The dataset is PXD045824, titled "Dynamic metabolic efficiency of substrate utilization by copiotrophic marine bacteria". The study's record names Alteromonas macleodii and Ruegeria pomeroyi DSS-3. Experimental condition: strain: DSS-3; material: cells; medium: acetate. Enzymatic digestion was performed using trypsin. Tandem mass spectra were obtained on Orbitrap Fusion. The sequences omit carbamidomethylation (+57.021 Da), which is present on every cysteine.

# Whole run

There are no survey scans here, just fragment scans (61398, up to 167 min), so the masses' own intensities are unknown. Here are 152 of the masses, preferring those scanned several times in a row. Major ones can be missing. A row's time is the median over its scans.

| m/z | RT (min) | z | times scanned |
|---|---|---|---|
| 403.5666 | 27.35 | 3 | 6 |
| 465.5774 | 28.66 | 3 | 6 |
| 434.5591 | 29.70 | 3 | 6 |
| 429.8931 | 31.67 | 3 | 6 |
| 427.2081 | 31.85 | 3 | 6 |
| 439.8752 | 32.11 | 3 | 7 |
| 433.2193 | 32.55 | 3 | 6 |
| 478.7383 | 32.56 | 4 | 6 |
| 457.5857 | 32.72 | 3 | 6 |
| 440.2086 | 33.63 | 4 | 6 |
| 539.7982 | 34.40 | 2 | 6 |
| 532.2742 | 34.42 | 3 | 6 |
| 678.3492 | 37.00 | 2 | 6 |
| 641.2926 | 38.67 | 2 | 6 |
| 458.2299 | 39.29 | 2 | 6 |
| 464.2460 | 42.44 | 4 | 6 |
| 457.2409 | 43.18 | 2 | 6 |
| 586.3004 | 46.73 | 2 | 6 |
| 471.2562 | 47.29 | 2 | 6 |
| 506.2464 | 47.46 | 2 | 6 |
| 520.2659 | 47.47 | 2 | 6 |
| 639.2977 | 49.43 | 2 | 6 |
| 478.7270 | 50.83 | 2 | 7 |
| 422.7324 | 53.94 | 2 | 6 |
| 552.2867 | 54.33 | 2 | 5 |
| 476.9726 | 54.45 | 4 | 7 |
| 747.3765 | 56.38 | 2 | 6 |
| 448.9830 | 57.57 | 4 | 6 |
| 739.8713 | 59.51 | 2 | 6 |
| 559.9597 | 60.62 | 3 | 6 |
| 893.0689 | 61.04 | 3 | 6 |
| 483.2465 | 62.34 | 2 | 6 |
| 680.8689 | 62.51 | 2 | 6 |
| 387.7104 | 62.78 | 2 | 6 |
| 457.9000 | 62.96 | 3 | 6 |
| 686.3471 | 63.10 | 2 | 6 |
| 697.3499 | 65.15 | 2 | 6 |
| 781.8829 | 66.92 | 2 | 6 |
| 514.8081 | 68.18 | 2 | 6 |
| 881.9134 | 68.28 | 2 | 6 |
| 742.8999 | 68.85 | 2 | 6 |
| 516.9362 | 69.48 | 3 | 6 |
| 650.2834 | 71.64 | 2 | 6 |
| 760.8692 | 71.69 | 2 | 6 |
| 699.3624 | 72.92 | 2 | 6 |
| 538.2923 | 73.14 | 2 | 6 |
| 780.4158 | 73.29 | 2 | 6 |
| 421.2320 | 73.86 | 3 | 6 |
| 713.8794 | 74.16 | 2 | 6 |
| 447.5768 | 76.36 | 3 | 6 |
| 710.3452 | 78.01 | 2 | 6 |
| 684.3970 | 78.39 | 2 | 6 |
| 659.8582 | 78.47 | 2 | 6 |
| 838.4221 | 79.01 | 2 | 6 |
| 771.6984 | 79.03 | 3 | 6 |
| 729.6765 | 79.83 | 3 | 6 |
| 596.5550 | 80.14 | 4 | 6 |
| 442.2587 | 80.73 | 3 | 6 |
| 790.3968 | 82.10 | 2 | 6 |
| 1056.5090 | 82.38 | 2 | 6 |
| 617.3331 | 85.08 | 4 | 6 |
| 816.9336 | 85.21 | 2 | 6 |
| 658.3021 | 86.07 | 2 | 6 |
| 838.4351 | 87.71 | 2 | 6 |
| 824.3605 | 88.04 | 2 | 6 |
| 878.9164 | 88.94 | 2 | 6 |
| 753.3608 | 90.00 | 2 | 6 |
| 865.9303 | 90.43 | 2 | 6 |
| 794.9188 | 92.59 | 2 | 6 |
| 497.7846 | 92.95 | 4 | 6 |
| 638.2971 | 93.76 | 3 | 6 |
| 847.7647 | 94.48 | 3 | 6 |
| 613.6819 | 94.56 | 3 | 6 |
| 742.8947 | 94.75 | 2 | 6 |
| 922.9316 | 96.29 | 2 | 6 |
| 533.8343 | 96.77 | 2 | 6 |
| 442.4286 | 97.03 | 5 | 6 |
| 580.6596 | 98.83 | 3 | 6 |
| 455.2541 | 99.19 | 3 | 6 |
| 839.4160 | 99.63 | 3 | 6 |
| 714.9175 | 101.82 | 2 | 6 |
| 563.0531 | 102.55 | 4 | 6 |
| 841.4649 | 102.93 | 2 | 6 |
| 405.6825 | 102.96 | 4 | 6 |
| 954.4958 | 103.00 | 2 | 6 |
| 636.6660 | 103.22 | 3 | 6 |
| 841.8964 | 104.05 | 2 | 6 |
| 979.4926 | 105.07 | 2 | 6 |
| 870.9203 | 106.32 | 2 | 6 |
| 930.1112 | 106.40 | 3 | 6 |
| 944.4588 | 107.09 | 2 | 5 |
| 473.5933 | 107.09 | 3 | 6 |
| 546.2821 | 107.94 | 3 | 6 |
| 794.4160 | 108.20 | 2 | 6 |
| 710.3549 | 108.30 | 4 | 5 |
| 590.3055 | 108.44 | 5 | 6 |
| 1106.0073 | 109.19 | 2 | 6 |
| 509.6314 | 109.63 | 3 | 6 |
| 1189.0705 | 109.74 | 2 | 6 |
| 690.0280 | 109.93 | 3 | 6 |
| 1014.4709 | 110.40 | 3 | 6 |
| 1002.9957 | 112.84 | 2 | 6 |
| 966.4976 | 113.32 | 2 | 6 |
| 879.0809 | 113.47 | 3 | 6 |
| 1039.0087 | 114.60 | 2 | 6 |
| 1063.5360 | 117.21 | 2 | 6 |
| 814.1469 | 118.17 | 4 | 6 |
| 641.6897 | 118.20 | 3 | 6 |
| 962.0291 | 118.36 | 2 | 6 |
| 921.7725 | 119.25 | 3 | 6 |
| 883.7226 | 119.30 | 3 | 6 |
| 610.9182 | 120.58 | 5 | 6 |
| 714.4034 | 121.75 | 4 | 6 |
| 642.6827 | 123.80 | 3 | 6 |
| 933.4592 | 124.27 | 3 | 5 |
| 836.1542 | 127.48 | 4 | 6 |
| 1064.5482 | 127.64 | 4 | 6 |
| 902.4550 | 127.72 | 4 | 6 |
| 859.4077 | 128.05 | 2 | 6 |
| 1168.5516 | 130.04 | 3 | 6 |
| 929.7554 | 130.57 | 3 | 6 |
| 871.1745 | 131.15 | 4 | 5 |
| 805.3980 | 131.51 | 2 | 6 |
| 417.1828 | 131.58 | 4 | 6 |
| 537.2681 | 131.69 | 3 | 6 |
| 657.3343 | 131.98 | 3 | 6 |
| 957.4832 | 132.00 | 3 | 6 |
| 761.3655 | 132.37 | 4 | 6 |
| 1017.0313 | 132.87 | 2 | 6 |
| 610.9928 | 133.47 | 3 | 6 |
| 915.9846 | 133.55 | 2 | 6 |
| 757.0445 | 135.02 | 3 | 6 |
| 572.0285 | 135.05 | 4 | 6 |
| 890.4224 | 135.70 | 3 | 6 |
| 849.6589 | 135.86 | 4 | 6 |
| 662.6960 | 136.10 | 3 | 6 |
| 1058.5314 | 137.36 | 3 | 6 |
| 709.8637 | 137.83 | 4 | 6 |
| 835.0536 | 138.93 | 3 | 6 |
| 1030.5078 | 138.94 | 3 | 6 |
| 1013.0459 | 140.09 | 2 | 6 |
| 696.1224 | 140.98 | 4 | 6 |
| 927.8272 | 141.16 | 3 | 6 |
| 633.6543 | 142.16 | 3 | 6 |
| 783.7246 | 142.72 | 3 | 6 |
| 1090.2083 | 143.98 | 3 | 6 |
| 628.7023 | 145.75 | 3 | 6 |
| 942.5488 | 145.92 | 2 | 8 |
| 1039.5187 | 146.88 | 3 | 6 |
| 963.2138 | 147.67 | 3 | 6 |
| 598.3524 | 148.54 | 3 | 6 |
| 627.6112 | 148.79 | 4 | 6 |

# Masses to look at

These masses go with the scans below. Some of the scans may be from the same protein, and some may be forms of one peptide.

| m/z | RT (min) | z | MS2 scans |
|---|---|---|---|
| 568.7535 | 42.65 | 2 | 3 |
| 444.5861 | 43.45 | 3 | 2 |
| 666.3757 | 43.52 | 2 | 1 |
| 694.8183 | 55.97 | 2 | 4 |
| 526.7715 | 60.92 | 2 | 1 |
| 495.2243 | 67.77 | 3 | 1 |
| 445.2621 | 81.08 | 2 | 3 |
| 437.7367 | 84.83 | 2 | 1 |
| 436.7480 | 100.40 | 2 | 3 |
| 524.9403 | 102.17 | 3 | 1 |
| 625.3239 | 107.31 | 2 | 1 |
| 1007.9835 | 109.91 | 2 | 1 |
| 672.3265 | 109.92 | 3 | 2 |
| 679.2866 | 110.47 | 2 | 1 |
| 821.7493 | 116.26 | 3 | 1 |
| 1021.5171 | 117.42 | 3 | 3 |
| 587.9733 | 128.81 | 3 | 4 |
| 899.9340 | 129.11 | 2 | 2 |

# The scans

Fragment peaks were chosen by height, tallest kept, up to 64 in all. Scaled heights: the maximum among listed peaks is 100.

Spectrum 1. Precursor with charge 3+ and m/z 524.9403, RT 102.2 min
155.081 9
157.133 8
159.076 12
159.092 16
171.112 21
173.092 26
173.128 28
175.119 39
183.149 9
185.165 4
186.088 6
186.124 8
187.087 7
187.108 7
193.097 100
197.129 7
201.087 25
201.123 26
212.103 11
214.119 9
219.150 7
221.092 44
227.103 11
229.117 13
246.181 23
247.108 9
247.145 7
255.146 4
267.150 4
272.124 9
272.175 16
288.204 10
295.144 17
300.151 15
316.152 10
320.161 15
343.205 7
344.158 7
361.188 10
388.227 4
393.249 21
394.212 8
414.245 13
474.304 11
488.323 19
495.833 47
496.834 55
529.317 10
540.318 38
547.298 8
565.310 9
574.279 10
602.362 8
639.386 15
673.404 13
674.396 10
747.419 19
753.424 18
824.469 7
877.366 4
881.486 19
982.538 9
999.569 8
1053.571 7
Labelled peaks:
* 246.181 = y2
* 393.249 = y3
* 197.129 = y3++
* 540.318 = y4
* 639.386 = y5
* 753.424 = y6
* 824.469 = y7
* 881.486 = y8
* 982.538 = y9
* 1053.571 = y10
* 221.092 = b2
* 320.161 = b3
* 193.097 = a2
* 272.124 = internal AEA
* 344.158 = internal TGAN
* 361.188 = internal NVF
* 394.212 = internal VFF
Shortlist:
1. GYVAEATGANVFFVK (99%)

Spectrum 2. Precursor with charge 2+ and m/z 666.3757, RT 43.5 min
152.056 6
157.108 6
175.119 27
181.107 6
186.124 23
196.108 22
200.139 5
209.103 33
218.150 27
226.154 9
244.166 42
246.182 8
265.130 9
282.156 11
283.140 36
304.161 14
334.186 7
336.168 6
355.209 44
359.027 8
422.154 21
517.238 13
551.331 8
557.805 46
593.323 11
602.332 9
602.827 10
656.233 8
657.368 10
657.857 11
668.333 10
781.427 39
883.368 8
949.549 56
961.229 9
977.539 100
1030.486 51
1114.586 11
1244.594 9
Labelled peaks:
* 218.150 = y2
* 355.209 = y3
* 551.331 = y5
* 668.333 = b6
* 781.427 = b7
* 977.539 = b9
* 557.805 = b10++
* 593.323 = b11++
* 200.139 = y2-H2O
* 949.549 = a9
* 657.368 = prec-H2O++
* 657.857 = prec-NH3++
* 181.107 = internal HA-CO
* 209.103 = internal HA
* 334.186 = internal PVH
Shortlist:
1. RPSPETIPVHAK (90%)

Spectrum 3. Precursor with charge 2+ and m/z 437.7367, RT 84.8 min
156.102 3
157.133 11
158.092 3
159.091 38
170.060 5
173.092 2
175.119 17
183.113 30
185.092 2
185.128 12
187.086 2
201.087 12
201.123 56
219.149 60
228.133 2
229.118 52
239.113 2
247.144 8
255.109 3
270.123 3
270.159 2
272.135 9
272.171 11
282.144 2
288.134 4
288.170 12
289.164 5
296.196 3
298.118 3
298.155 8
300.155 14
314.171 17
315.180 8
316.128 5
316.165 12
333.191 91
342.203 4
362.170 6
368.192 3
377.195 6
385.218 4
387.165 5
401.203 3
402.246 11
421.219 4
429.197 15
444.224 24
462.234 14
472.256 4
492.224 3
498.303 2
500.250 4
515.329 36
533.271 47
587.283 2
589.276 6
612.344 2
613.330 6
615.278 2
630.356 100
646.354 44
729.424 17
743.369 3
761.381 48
Labelled peaks:
* 333.191 = y2
* 462.234 = y3
* 533.271 = y4
* 646.354 = y5
* 761.381 = y6
* 229.118 = b2
* 342.203 = b3
* 315.180 = y2-H2O
* 316.165 = y2-NH3
* 444.224 = y3-H2O
* 743.369 = y6-H2O
* 201.123 = a2
* 157.133 = internal IA-CO
* 173.092 = internal AE-CO
* 185.128 = internal IA
* 201.087 = internal AE
* 288.134 = internal EW-CO
* 298.118 = internal EW-H2O
* 300.155 = internal DIA
* 314.171 = internal IAE
* 316.128 = internal EW
* 387.165 = internal AEW
* 429.197 = internal DIAE
* 500.250 = internal IAEW
* 159.091 = W immonium
Shortlist:
1. LDIAEWK (99%)

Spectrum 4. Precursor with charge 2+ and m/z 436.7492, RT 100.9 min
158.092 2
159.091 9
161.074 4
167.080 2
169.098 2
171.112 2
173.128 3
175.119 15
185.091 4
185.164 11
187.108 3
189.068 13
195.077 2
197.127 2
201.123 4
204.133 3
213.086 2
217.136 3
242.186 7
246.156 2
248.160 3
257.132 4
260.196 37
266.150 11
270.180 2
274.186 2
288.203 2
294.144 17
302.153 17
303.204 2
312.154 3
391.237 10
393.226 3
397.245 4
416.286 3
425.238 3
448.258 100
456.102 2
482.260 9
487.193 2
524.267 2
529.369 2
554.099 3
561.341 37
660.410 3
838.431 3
Labelled peaks:
* 260.196 = y2
* 391.237 = y3
* 448.258 = y4
* 561.341 = y5
* 660.410 = y6
* 213.086 = b2
* 312.154 = b3
* 425.238 = b4
* 482.260 = b5
* 242.186 = y2-H2O
* 195.077 = b2-H2O
* 294.144 = b3-H2O
* 185.091 = a2
* 397.245 = a4
* 161.074 = internal GM-CO
* 171.112 = internal IG
* 173.128 = internal TV-CO
* 189.068 = internal GM
* 201.123 = internal TV
* 270.180 = internal VIG
* 302.153 = internal IGM
Shortlist:
1. [Gln->pyro-Glu]-QTVIGMLK (99%)

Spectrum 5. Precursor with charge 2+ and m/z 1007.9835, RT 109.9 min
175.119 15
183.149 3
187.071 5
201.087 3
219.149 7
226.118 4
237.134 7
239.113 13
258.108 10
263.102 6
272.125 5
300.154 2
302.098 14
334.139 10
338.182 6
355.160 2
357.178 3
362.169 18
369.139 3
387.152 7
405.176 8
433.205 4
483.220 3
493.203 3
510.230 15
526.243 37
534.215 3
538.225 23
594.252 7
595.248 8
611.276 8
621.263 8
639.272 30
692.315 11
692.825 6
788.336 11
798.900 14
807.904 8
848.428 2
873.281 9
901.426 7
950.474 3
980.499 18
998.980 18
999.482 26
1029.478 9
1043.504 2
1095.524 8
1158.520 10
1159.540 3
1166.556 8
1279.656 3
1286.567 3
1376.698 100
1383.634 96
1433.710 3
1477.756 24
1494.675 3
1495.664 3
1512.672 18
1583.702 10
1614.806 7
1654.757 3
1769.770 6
Labelled peaks:
* 175.119 = y1
* 980.499 = y8
* 1095.524 = y9
* 1166.556 = y10
* 1279.656 = y11
* 1376.698 = y12
* 1477.756 = y13
* 1614.806 = y14
* 807.904 = y14++
* 950.474 = y17++
* 302.098 = b3
* 538.225 = b5
* 639.272 = b6
* 798.900 = y14-H2O++
* 848.428 = y15-H2O++
* 621.263 = b6-H2O
* 510.230 = a5
* 611.276 = a6
* 998.980 = prec-H2O++
* 999.482 = prec-NH3++
* 187.071 = internal GE
* 237.134 = internal VH
* 239.113 = internal HT
* 300.154 = internal LAD
* 338.182 = internal VHT
Shortlist:
1. DGEVHTPLADCFLNGITR (99%)

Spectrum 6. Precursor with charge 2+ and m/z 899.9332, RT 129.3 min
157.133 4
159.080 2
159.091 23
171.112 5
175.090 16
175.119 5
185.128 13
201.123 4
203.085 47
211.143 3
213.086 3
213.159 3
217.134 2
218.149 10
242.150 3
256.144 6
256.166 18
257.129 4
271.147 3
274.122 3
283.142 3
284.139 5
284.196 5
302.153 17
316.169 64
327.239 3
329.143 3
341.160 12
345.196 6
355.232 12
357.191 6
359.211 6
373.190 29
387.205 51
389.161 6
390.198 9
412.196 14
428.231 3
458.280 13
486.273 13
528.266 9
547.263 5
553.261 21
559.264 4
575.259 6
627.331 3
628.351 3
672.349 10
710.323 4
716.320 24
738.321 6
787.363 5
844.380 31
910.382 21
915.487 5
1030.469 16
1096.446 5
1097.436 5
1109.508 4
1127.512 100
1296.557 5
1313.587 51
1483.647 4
Labelled peaks:
* 218.149 = y2
* 390.198 = y4
* 553.261 = y5
* 716.320 = y6
* 787.363 = y7
* 844.380 = y8
* 1030.469 = y9
* 1127.512 = y10
* 1313.587 = y11
* 203.085 = b2
* 316.169 = b3
* 387.205 = b4
* 486.273 = b5
* 672.349 = b6
* 201.123 = y2-NH3
* 1109.508 = y10-H2O
* 1296.557 = y11-NH3
* 175.090 = a2
* 359.211 = a4
* 458.280 = a5
* 157.133 = internal AI-CO
* 171.112 = internal AV
* 185.128 = internal AI
* 256.144 = internal WP-CO
* 256.166 = internal AIA
* 284.139 = internal WP
* 284.196 = internal IAV
* 341.160 = internal PWG
* 355.232 = internal AIAV
* 357.191 = internal AVW
* 412.196 = internal PWGA
* 575.259 = internal PWGAY
* 738.321 = internal PWGAYY
* 159.091 = W immonium
Shortlist:
1. MAIAVWPWGAYYGDAK (99%)

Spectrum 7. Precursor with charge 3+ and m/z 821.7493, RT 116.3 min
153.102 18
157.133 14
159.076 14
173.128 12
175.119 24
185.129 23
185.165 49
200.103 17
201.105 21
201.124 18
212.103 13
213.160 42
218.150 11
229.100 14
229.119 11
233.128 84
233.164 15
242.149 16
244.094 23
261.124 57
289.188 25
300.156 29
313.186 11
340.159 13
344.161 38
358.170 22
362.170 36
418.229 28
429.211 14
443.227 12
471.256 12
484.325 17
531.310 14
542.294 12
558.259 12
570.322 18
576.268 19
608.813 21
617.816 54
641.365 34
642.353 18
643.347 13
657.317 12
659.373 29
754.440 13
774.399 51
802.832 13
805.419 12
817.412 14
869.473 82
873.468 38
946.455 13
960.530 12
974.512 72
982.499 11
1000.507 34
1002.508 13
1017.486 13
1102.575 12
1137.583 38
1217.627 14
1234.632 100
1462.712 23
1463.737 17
Labelled peaks:
* 218.150 = y2
* 289.188 = y3
* 418.229 = y4
* 531.310 = y5
* 659.373 = y6
* 774.399 = y7
* 873.468 = y8
* 974.512 = y9
* 1137.583 = y10
* 1234.632 = y11
* 617.816 = y11++
* 1462.712 = y13
* 213.160 = b2
* 570.322 = b6
* 641.365 = b7
* 754.440 = b8
* 869.473 = b9
* 1000.507 = b10
* 201.124 = y2-NH3
* 201.105 = y4-NH3++
* 642.353 = y6-NH3
* 608.813 = y11-H2O++
* 982.499 = b10-H2O
* 185.165 = a2
* 157.133 = internal AL-CO
* 159.076 = internal AS
* 185.129 = internal AL
* 200.103 = internal AQ
* 229.100 = internal MP
* 229.119 = internal LD
* 233.128 = internal PY-CO
* 242.149 = internal QI
* 244.094 = internal DQ
* 261.124 = internal PY
* 300.156 = internal ALD
* 313.186 = internal QAL
* 344.161 = internal PYT-H2O
* 358.170 = internal ASAQ
* 362.170 = internal PYT
* 576.268 = internal PYTVD
Shortlist:
1. LVASAQALDMPMPYTVDQIEAAK picked at isotope +1 (99%)

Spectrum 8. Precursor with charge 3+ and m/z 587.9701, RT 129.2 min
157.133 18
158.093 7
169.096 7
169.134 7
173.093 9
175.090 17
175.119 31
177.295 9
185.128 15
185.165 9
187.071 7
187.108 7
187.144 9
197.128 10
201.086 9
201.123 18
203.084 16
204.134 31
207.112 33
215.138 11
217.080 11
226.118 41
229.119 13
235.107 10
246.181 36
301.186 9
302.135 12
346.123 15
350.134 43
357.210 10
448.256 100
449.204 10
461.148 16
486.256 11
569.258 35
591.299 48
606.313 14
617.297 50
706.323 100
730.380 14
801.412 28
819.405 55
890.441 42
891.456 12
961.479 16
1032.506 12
Labelled peaks:
* 246.181 = y2
* 591.299 = y5
* 706.323 = y6
* 819.405 = y7
* 890.441 = y8
* 961.479 = y9
* 1032.506 = y10
* 203.084 = b2
* 617.297 = b6
* 730.380 = b7
* 801.412 = b8
* 357.210 = y3-H2O
* 486.256 = y4-H2O
* 175.090 = a2
* 157.133 = internal AI-CO
* 173.093 = internal EA-CO
* 185.128 = internal AI
* 187.144 = internal IT-CO
* 197.128 = internal IT-H2O
* 201.086 = internal EA
* 201.123 = internal LD-CO
* 215.138 = internal IT
* 217.080 = internal SE
* 229.119 = internal LD
* 302.135 = internal TEA
* 346.123 = internal SEE
* 461.148 = internal DSEE
Shortlist:
1. MAITEALAAALDSEEVK (99%)

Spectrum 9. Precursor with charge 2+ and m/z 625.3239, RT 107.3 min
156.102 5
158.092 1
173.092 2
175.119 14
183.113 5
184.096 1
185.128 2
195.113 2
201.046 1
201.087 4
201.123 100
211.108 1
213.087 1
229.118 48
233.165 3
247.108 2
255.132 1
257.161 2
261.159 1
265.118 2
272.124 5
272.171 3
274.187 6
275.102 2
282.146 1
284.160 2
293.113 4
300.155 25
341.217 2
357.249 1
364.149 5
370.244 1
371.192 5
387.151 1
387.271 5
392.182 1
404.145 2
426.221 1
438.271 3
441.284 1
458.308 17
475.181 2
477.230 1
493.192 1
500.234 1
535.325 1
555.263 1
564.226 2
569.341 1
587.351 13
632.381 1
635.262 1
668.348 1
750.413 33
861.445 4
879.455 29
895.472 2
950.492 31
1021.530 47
Labelled peaks:
* 175.119 = y1
* 274.187 = y2
* 387.271 = y3
* 458.308 = y4
* 587.351 = y5
* 750.413 = y6
* 879.455 = y7
* 950.492 = y8
* 1021.530 = y9
* 229.118 = b2
* 300.155 = b3
* 371.192 = b4
* 500.234 = b5
* 158.092 = y1-NH3
* 257.161 = y2-NH3
* 370.244 = y3-NH3
* 441.284 = y4-NH3
* 569.341 = y5-H2O
* 861.445 = y7-H2O
* 211.108 = b2-H2O
* 282.146 = b3-H2O
* 201.123 = a2
* 173.092 = internal AE-CO
* 185.128 = internal IA
* 201.087 = internal AE
* 265.118 = internal EY-CO
* 272.124 = internal AAE
* 275.102 = internal EY-H2O
* 293.113 = internal EY
* 364.149 = internal AEY
* 477.230 = internal YEAL
* 493.192 = internal AEYE
Shortlist:
1. DIAAEYEALVR (99%)
Another precursor seems to contribute: EVDISASYLNLIEHNR/3 at m/z 624.99, with y3 426.221, y4 555.263, y5 668.348, y7 895.472

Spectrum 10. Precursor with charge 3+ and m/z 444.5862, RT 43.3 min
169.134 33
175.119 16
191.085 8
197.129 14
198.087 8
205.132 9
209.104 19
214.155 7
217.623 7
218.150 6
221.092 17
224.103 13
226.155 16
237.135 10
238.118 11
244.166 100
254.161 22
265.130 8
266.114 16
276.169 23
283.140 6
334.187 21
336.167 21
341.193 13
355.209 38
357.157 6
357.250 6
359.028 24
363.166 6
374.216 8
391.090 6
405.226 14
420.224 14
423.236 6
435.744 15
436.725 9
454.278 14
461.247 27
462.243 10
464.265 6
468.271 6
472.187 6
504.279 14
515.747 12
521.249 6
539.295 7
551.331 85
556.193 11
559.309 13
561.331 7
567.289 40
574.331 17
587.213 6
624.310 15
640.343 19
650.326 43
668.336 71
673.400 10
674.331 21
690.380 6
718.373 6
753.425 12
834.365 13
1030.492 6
The same neutral mass as scan 2, in a different charge state and at about the same time. Shared peaks include scan 2's b6, y2, y3 and y5.
Labelled peaks:
* 218.150 = y2
* 355.209 = y3
* 454.278 = y4
* 551.331 = y5
* 276.169 = y5++
* 254.161 = b2
* 341.193 = b3
* 567.289 = b5
* 668.336 = b6
* 237.135 = b2-NH3
* 650.326 = b6-H2O
* 539.295 = a5
* 640.343 = a6
* 334.187 = internal PVH
* 405.226 = internal PVHA
Shortlist:
1. RPSPETIPVHAK (99%)
Another precursor seems to contribute: NGKPVCDDSLPK/3 at m/z 443.89, with y2 244.166, y3 357.250, y5 559.309, y7 834.365, y9 1030.492

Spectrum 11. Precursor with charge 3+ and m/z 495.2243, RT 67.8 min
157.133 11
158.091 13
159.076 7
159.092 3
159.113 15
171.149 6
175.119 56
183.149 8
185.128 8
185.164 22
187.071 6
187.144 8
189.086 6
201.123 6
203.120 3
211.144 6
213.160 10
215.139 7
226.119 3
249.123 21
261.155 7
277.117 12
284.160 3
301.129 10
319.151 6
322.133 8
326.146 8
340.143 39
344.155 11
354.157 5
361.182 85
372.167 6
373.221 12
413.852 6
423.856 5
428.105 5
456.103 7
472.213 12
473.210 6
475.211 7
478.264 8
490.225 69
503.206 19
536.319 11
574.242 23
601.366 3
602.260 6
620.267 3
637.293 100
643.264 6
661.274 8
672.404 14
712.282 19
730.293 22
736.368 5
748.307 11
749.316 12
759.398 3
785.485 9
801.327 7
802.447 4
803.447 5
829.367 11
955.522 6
Labelled peaks:
* 175.119 = y1
* 361.182 = y3
* 490.225 = y4
* 637.293 = y5
* 319.151 = y5++
* 736.368 = y6
* 340.143 = b3
* 503.206 = b4
* 574.242 = b5
* 661.274 = b6
* 748.307 = b7
* 158.091 = y1-NH3
* 344.155 = y3-NH3
* 472.213 = y4-H2O
* 620.267 = y5-NH3
* 322.133 = b3-H2O
* 643.264 = b6-H2O
* 730.293 = b7-H2O
* 829.367 = b8-H2O
* 475.211 = a4
* 159.076 = internal AS
* 187.071 = internal EG
* 249.123 = internal FE-CO
* 277.117 = internal FE
* 301.129 = internal HY
* 372.167 = internal HYA
Shortlist:
1. AMHYASSVFEGER (99%)

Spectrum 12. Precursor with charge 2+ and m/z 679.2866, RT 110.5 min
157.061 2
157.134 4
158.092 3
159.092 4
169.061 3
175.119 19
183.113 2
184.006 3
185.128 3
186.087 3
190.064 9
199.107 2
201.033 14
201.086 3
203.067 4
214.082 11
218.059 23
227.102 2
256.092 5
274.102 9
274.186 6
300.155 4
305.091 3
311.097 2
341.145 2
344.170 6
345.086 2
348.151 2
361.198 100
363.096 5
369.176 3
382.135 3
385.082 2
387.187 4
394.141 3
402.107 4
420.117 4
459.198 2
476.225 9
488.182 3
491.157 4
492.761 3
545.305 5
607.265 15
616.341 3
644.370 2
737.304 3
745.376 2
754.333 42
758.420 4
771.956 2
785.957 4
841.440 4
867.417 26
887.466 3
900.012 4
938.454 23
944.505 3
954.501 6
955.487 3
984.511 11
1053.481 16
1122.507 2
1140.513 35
Labelled peaks:
* 175.119 = y1
* 361.198 = y2
* 476.225 = y3
* 607.265 = y4
* 754.333 = y5
* 867.417 = y6
* 938.454 = y7
* 1053.481 = y8
* 1140.513 = y9
* 218.059 = b2
* 305.091 = b3
* 420.117 = b4
* 491.157 = b5
* 158.092 = y1-NH3
* 344.170 = y2-NH3
* 459.198 = y3-NH3
* 737.304 = y5-NH3
* 1122.507 = y9-H2O
* 402.107 = b4-H2O
* 190.064 = a2
* 157.134 = internal AL-CO
* 185.128 = internal AL
* 203.067 = internal SD
* 256.092 = internal SDA-H2O
* 274.102 = internal SDA
* 300.155 = internal DAL
* 345.086 = internal CSD-H2O
* 363.096 = internal CSD
* 387.187 = internal SDAL
* 394.141 = internal FMD
* 159.092 = W immonium
Shortlist:
1. GCSDALFMDWR (99%)

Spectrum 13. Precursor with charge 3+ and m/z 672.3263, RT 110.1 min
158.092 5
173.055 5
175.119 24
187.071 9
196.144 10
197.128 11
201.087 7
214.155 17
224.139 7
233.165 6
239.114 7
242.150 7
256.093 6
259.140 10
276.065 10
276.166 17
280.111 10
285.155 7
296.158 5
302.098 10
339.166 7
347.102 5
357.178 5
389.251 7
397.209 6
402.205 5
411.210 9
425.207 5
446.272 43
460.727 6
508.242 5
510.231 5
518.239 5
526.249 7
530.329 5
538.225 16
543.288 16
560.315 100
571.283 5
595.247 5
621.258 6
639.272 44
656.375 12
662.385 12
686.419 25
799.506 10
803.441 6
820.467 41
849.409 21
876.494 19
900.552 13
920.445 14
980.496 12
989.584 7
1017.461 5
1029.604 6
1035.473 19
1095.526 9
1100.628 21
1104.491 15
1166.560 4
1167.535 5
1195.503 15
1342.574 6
The same neutral mass as scan 5, at another charge and at about the same time. Shared peaks include scan 5's b3, b5, b6, y1, y8, y9 and y10.
Labelled peaks:
* 175.119 = y1
* 276.166 = y2
* 389.251 = y3
* 446.272 = y4
* 560.315 = y5
* 820.467 = y7
* 980.496 = y8
* 1095.526 = y9
* 1166.560 = y10
* 173.055 = b2
* 302.098 = b3
* 538.225 = b5
* 639.272 = b6
* 849.409 = b8
* 425.207 = b8++
* 920.445 = b9
* 460.727 = b9++
* 1035.473 = b10
* 518.239 = b10++
* 1195.503 = b11
* 1342.574 = b12
* 158.092 = y1-NH3
* 259.140 = y2-NH3
* 543.288 = y5-NH3
* 656.375 = y6-NH3
* 803.441 = y7-NH3
* 621.258 = b6-H2O
* 1017.461 = b10-H2O
* 510.231 = a5
* 187.071 = internal GE
* 239.114 = internal HT
* 276.065 = internal DC
* 285.155 = internal LNG
* 347.102 = internal ADC
* 397.209 = internal PLAD
Shortlist:
1. DGEVHTPLADCFLNGITR (99%)

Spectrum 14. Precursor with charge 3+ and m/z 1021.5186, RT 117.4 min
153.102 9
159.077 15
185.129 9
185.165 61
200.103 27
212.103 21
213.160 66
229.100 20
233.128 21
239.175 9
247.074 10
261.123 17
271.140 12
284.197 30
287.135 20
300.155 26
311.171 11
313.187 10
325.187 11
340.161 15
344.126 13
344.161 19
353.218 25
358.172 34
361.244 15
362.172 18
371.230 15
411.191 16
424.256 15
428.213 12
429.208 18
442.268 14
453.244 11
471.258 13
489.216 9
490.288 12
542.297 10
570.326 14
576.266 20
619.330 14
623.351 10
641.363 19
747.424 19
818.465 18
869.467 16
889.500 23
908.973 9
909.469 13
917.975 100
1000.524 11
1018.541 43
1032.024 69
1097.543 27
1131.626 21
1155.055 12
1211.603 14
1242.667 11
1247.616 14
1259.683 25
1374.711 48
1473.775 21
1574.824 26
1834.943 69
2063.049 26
Labelled peaks:
* 361.244 = y3
* 490.288 = y4
* 619.330 = y5
* 747.424 = y6
* 818.465 = y7
* 889.500 = y8
* 1018.541 = y9
* 1131.626 = y10
* 1259.683 = y11
* 1374.711 = y12
* 1473.775 = y13
* 1574.824 = y14
* 1834.943 = y16
* 917.975 = y16++
* 2063.049 = y18
* 1032.024 = y18++
* 1097.543 = y19++
* 1155.055 = y20++
* 1211.603 = y21++
* 213.160 = b2
* 284.197 = b3
* 371.230 = b4
* 442.268 = b5
* 570.326 = b6
* 641.363 = b7
* 869.467 = b9
* 1242.667 = y11-NH3
* 908.973 = y16-H2O++
* 909.469 = y16-NH3++
* 353.218 = b4-H2O
* 424.256 = b5-H2O
* 623.351 = b7-H2O
* 185.165 = a2
* 159.077 = internal AS
* 185.129 = internal AL
* 200.103 = internal AQ
* 229.100 = internal MP
* 233.128 = internal PY-CO
* 247.074 = internal DM
* 261.123 = internal PY
* 271.140 = internal AQA
* 287.135 = internal SAQ
* 300.155 = internal ALD
* 313.187 = internal QAL
* 344.126 = internal DMP
* 344.161 = internal PYT-H2O
* 358.172 = internal ASAQ
* 362.172 = internal PYT
* 428.213 = internal QALD
* 489.216 = internal PMPY
* 576.266 = internal PYTVD
Shortlist:
1. LVASAQALDMPMPYTVDQIEAAKEETLK (99%)

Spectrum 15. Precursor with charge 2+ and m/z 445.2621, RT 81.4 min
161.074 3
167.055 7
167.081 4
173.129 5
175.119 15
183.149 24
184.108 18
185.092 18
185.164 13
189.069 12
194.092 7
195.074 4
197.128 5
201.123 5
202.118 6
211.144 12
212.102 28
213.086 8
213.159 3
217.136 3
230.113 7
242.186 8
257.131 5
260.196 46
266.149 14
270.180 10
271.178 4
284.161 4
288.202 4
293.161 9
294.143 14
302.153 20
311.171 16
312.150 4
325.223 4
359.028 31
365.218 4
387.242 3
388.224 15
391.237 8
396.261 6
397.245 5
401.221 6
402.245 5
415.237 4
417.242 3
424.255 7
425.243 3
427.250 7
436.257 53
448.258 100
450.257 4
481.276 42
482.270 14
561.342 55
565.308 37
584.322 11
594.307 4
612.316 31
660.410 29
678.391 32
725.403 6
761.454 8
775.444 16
Compared with scan 4, the neutral mass is about 17.03 Da heavier. Shared peaks include scan 4's y2, y3, y4, y5 and y6. Shifted by that mass: that scan's b2 to 230.113.
Labelled peaks:
* 260.196 = y2
* 391.237 = y3
* 448.258 = y4
* 561.342 = y5
* 660.410 = y6
* 761.454 = y7
* 230.113 = b2
* 242.186 = y2-H2O
* 212.102 = b2-H2O
* 213.086 = b2-NH3
* 311.171 = b3-H2O
* 424.255 = b4-H2O
* 425.243 = b4-NH3
* 481.276 = b5-H2O
* 612.316 = b6-H2O
* 725.403 = b7-H2O
* 202.118 = a2
* 436.257 = prec-H2O++
* 161.074 = internal GM-CO
* 173.129 = internal TV-CO
* 185.164 = internal VI-CO
* 189.069 = internal GM
* 201.123 = internal TV
* 213.159 = internal VI
* 270.180 = internal VIG
* 302.153 = internal IGM
* 401.221 = internal VIGM
* 415.237 = internal IGML
Shortlist:
1. QTVIGMLK (99%)

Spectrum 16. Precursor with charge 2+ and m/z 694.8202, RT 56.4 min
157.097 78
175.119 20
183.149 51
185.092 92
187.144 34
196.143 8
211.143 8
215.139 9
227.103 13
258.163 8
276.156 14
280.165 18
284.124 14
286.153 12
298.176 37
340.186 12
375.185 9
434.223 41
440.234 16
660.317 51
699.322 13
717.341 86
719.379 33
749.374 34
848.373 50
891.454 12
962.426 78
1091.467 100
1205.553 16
Labelled peaks:
* 276.156 = y2
* 434.223 = y4
* 660.317 = y6
* 717.341 = y7
* 848.373 = y8
* 962.426 = y9
* 1091.467 = y10
* 185.092 = b2
* 298.176 = b3
* 699.322 = y7-H2O
* 280.165 = b3-H2O
* 157.097 = a2
* 183.149 = internal PI-CO
* 211.143 = internal PI
* 227.103 = internal PE
* 284.124 = internal GPE
* 340.186 = internal PIE
Shortlist:
1. SPIENMGPEGTEK (99%)

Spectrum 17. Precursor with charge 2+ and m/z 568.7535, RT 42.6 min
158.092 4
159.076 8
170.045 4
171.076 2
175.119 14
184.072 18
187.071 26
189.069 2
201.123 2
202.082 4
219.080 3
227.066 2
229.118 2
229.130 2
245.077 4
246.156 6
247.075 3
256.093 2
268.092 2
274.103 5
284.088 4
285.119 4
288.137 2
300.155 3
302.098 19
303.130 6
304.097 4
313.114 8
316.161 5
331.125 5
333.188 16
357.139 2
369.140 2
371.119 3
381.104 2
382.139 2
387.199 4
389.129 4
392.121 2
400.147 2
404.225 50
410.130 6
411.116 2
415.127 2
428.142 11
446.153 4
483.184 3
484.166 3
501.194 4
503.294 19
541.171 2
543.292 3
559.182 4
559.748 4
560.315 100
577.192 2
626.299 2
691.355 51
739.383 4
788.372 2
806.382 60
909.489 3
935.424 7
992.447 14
Labelled peaks:
* 175.119 = y1
* 246.156 = y2
* 333.188 = y3
* 404.225 = y4
* 503.294 = y5
* 560.315 = y6
* 691.355 = y7
* 806.382 = y8
* 935.424 = y9
* 992.447 = y10
* 202.082 = b3
* 331.125 = b4
* 446.153 = b5
* 577.192 = b6
* 158.092 = y1-NH3
* 229.130 = y2-NH3
* 316.161 = y3-NH3
* 387.199 = y4-NH3
* 543.292 = y6-NH3
* 788.372 = y8-H2O
* 184.072 = b3-H2O
* 313.114 = b4-H2O
* 428.142 = b5-H2O
* 559.182 = b6-H2O
* 303.130 = a4
* 559.748 = prec-H2O++
* 159.076 = internal AS
* 187.071 = internal GE
* 189.069 = internal MG
* 219.080 = internal DM-CO
* 227.066 = internal ED-H2O
* 245.077 = internal ED
* 247.075 = internal DM
* 256.093 = internal SGE-H2O
* 274.103 = internal SGE
* 284.088 = internal GED-H2O
* 288.137 = internal MGV
* 302.098 = internal GED
* 304.097 = internal DMG
* 389.129 = internal SGED
Shortlist:
1. GSGEDMGVASAR (99%)

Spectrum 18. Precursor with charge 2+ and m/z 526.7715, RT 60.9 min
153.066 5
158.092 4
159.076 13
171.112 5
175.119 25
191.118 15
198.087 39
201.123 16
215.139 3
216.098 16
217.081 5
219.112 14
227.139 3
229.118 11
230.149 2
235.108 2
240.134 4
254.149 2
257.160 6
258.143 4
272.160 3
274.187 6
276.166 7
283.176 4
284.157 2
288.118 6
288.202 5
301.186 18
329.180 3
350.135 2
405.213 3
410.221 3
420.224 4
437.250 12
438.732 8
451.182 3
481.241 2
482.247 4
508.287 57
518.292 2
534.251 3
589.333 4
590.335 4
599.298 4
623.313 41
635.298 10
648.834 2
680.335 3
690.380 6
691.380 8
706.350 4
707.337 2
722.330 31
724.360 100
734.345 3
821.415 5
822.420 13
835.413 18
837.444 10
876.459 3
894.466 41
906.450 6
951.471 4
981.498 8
Labelled peaks:
* 175.119 = y1
* 274.187 = y2
* 437.250 = y3
* 508.287 = y4
* 623.313 = y5
* 724.360 = y6
* 837.444 = y7
* 894.466 = y8
* 981.498 = y9
* 159.076 = b2
* 216.098 = b3
* 329.180 = b4
* 158.092 = y1-NH3
* 257.160 = y2-NH3
* 420.224 = y3-NH3
* 706.350 = y6-H2O
* 707.337 = y6-NH3
* 410.221 = y7-H2O++
* 876.459 = y8-H2O
* 438.732 = y8-H2O++
* 482.247 = y9-H2O++
* 198.087 = b3-H2O
* 301.186 = a4
* 171.112 = internal GL
* 215.139 = internal LT
* 217.081 = internal TD
* 235.108 = internal AY
* 240.134 = internal SGL-H2O
* 254.149 = internal GLT-H2O
* 258.143 = internal SGL
* 272.160 = internal GLT
* 288.118 = internal TDA
* 350.135 = internal DAY
* 451.182 = internal TDAY
Shortlist:
1. ASGLTDAYVR (99%)
Another precursor seems to contribute: FAISTEETR/2 at m/z 527.26, with b2 219.112, y2 276.166, y4 534.251, y5 635.298, y6 722.330, y7 835.413, y8 906.450

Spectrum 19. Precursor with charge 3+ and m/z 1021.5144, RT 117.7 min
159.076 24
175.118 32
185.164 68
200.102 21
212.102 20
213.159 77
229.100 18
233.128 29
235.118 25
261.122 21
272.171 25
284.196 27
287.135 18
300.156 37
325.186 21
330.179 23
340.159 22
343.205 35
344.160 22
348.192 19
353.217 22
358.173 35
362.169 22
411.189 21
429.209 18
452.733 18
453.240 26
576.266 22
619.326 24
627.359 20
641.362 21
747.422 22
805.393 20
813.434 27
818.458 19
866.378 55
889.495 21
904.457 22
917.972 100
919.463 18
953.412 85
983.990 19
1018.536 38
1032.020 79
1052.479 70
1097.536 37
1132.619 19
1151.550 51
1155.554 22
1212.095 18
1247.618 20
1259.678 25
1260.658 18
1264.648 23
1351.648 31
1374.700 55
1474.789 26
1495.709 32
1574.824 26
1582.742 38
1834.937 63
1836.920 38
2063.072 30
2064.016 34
The same precursor as scan 14 and at about the same time. The peaks in common include scan 14's y9, y11, y12, y14, y16, y16++, y18++ and y19++.
Labelled peaks:
* 619.326 = y5
* 747.422 = y6
* 818.458 = y7
* 889.495 = y8
* 1018.536 = y9
* 1259.678 = y11
* 1374.700 = y12
* 1574.824 = y14
* 1834.937 = y16
* 917.972 = y16++
* 1032.020 = y18++
* 1097.536 = y19++
* 213.159 = b2
* 284.196 = b3
* 641.362 = b7
* 1351.648 = b25++
* 353.217 = b4-H2O
* 185.164 = a2
* 287.135 = internal SAQ
* 300.156 = internal ALD
* 344.160 = internal PYT-H2O
* 358.173 = internal ASAQ
* 362.169 = internal PYT
* 576.266 = internal PYTVD
Shortlist:
1. LVASAQALDMPMPYTVDQIEAAKEETLK (99%)

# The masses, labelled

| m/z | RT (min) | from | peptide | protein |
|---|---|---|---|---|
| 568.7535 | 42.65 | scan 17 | GSGEDMGVASAR | ilvE |
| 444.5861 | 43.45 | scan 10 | RPSPETIPVHAK | ilvE |
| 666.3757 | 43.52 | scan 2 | RPSPETIPVHAK | ilvE |
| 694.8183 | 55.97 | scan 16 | SPIENMGPEGTEK | Bordetella uptake gene family protein (Q5LUI1) |
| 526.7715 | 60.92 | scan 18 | ASGLTDAYVR | ilvE |
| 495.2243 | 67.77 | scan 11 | AMHYASSVFEGER | ilvE |
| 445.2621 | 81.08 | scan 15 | QTVIGMLK | ilvE |
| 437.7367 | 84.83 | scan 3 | LDIAEWK | ilvE |
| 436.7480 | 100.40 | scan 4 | [Gln->pyro-Glu]-QTVIGMLK | ilvE |
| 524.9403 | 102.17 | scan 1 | GYVAEATGANVFFVK | ilvE |
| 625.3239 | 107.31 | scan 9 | DIAAEYEALVR | ilvE |
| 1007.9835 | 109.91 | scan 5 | DGEVHTPLADCFLNGITR | ilvE |
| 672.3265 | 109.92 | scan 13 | DGEVHTPLADCFLNGITR | ilvE |
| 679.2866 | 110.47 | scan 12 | GCSDALFMDWR | ilvE |
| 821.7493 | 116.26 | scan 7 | LVASAQALDMPMPYTVDQIEAAK picked at isotope +1 | ilvE |
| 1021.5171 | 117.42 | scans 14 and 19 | LVASAQALDMPMPYTVDQIEAAKEETLK | ilvE |
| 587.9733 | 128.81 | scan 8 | MAITEALAAALDSEEVK | Bordetella uptake gene family protein (Q5LUI1) |
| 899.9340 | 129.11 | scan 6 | MAIAVWPWGAYYGDAK | ilvE |

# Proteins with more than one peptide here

- Scans 1, 2, 3, 4, 5, 6, 7, 9, 10, 11, 12, 13, 14, 15, 17, 18 and 19: 13 peptides of Branched-chain-amino-acid aminotransferase (ilvE, Q5LX36). These scans cover residues 31-43, 59-96, 102-113, 118-133, 139-157, 176-227 and 277-287 of its 288 residues.
- Scans 8 and 16: 2 peptides of Bordetella uptake gene family protein (SPO1073, Q5LUI1). These scans cover residues 262-278 and 287-299 of its 314 residues.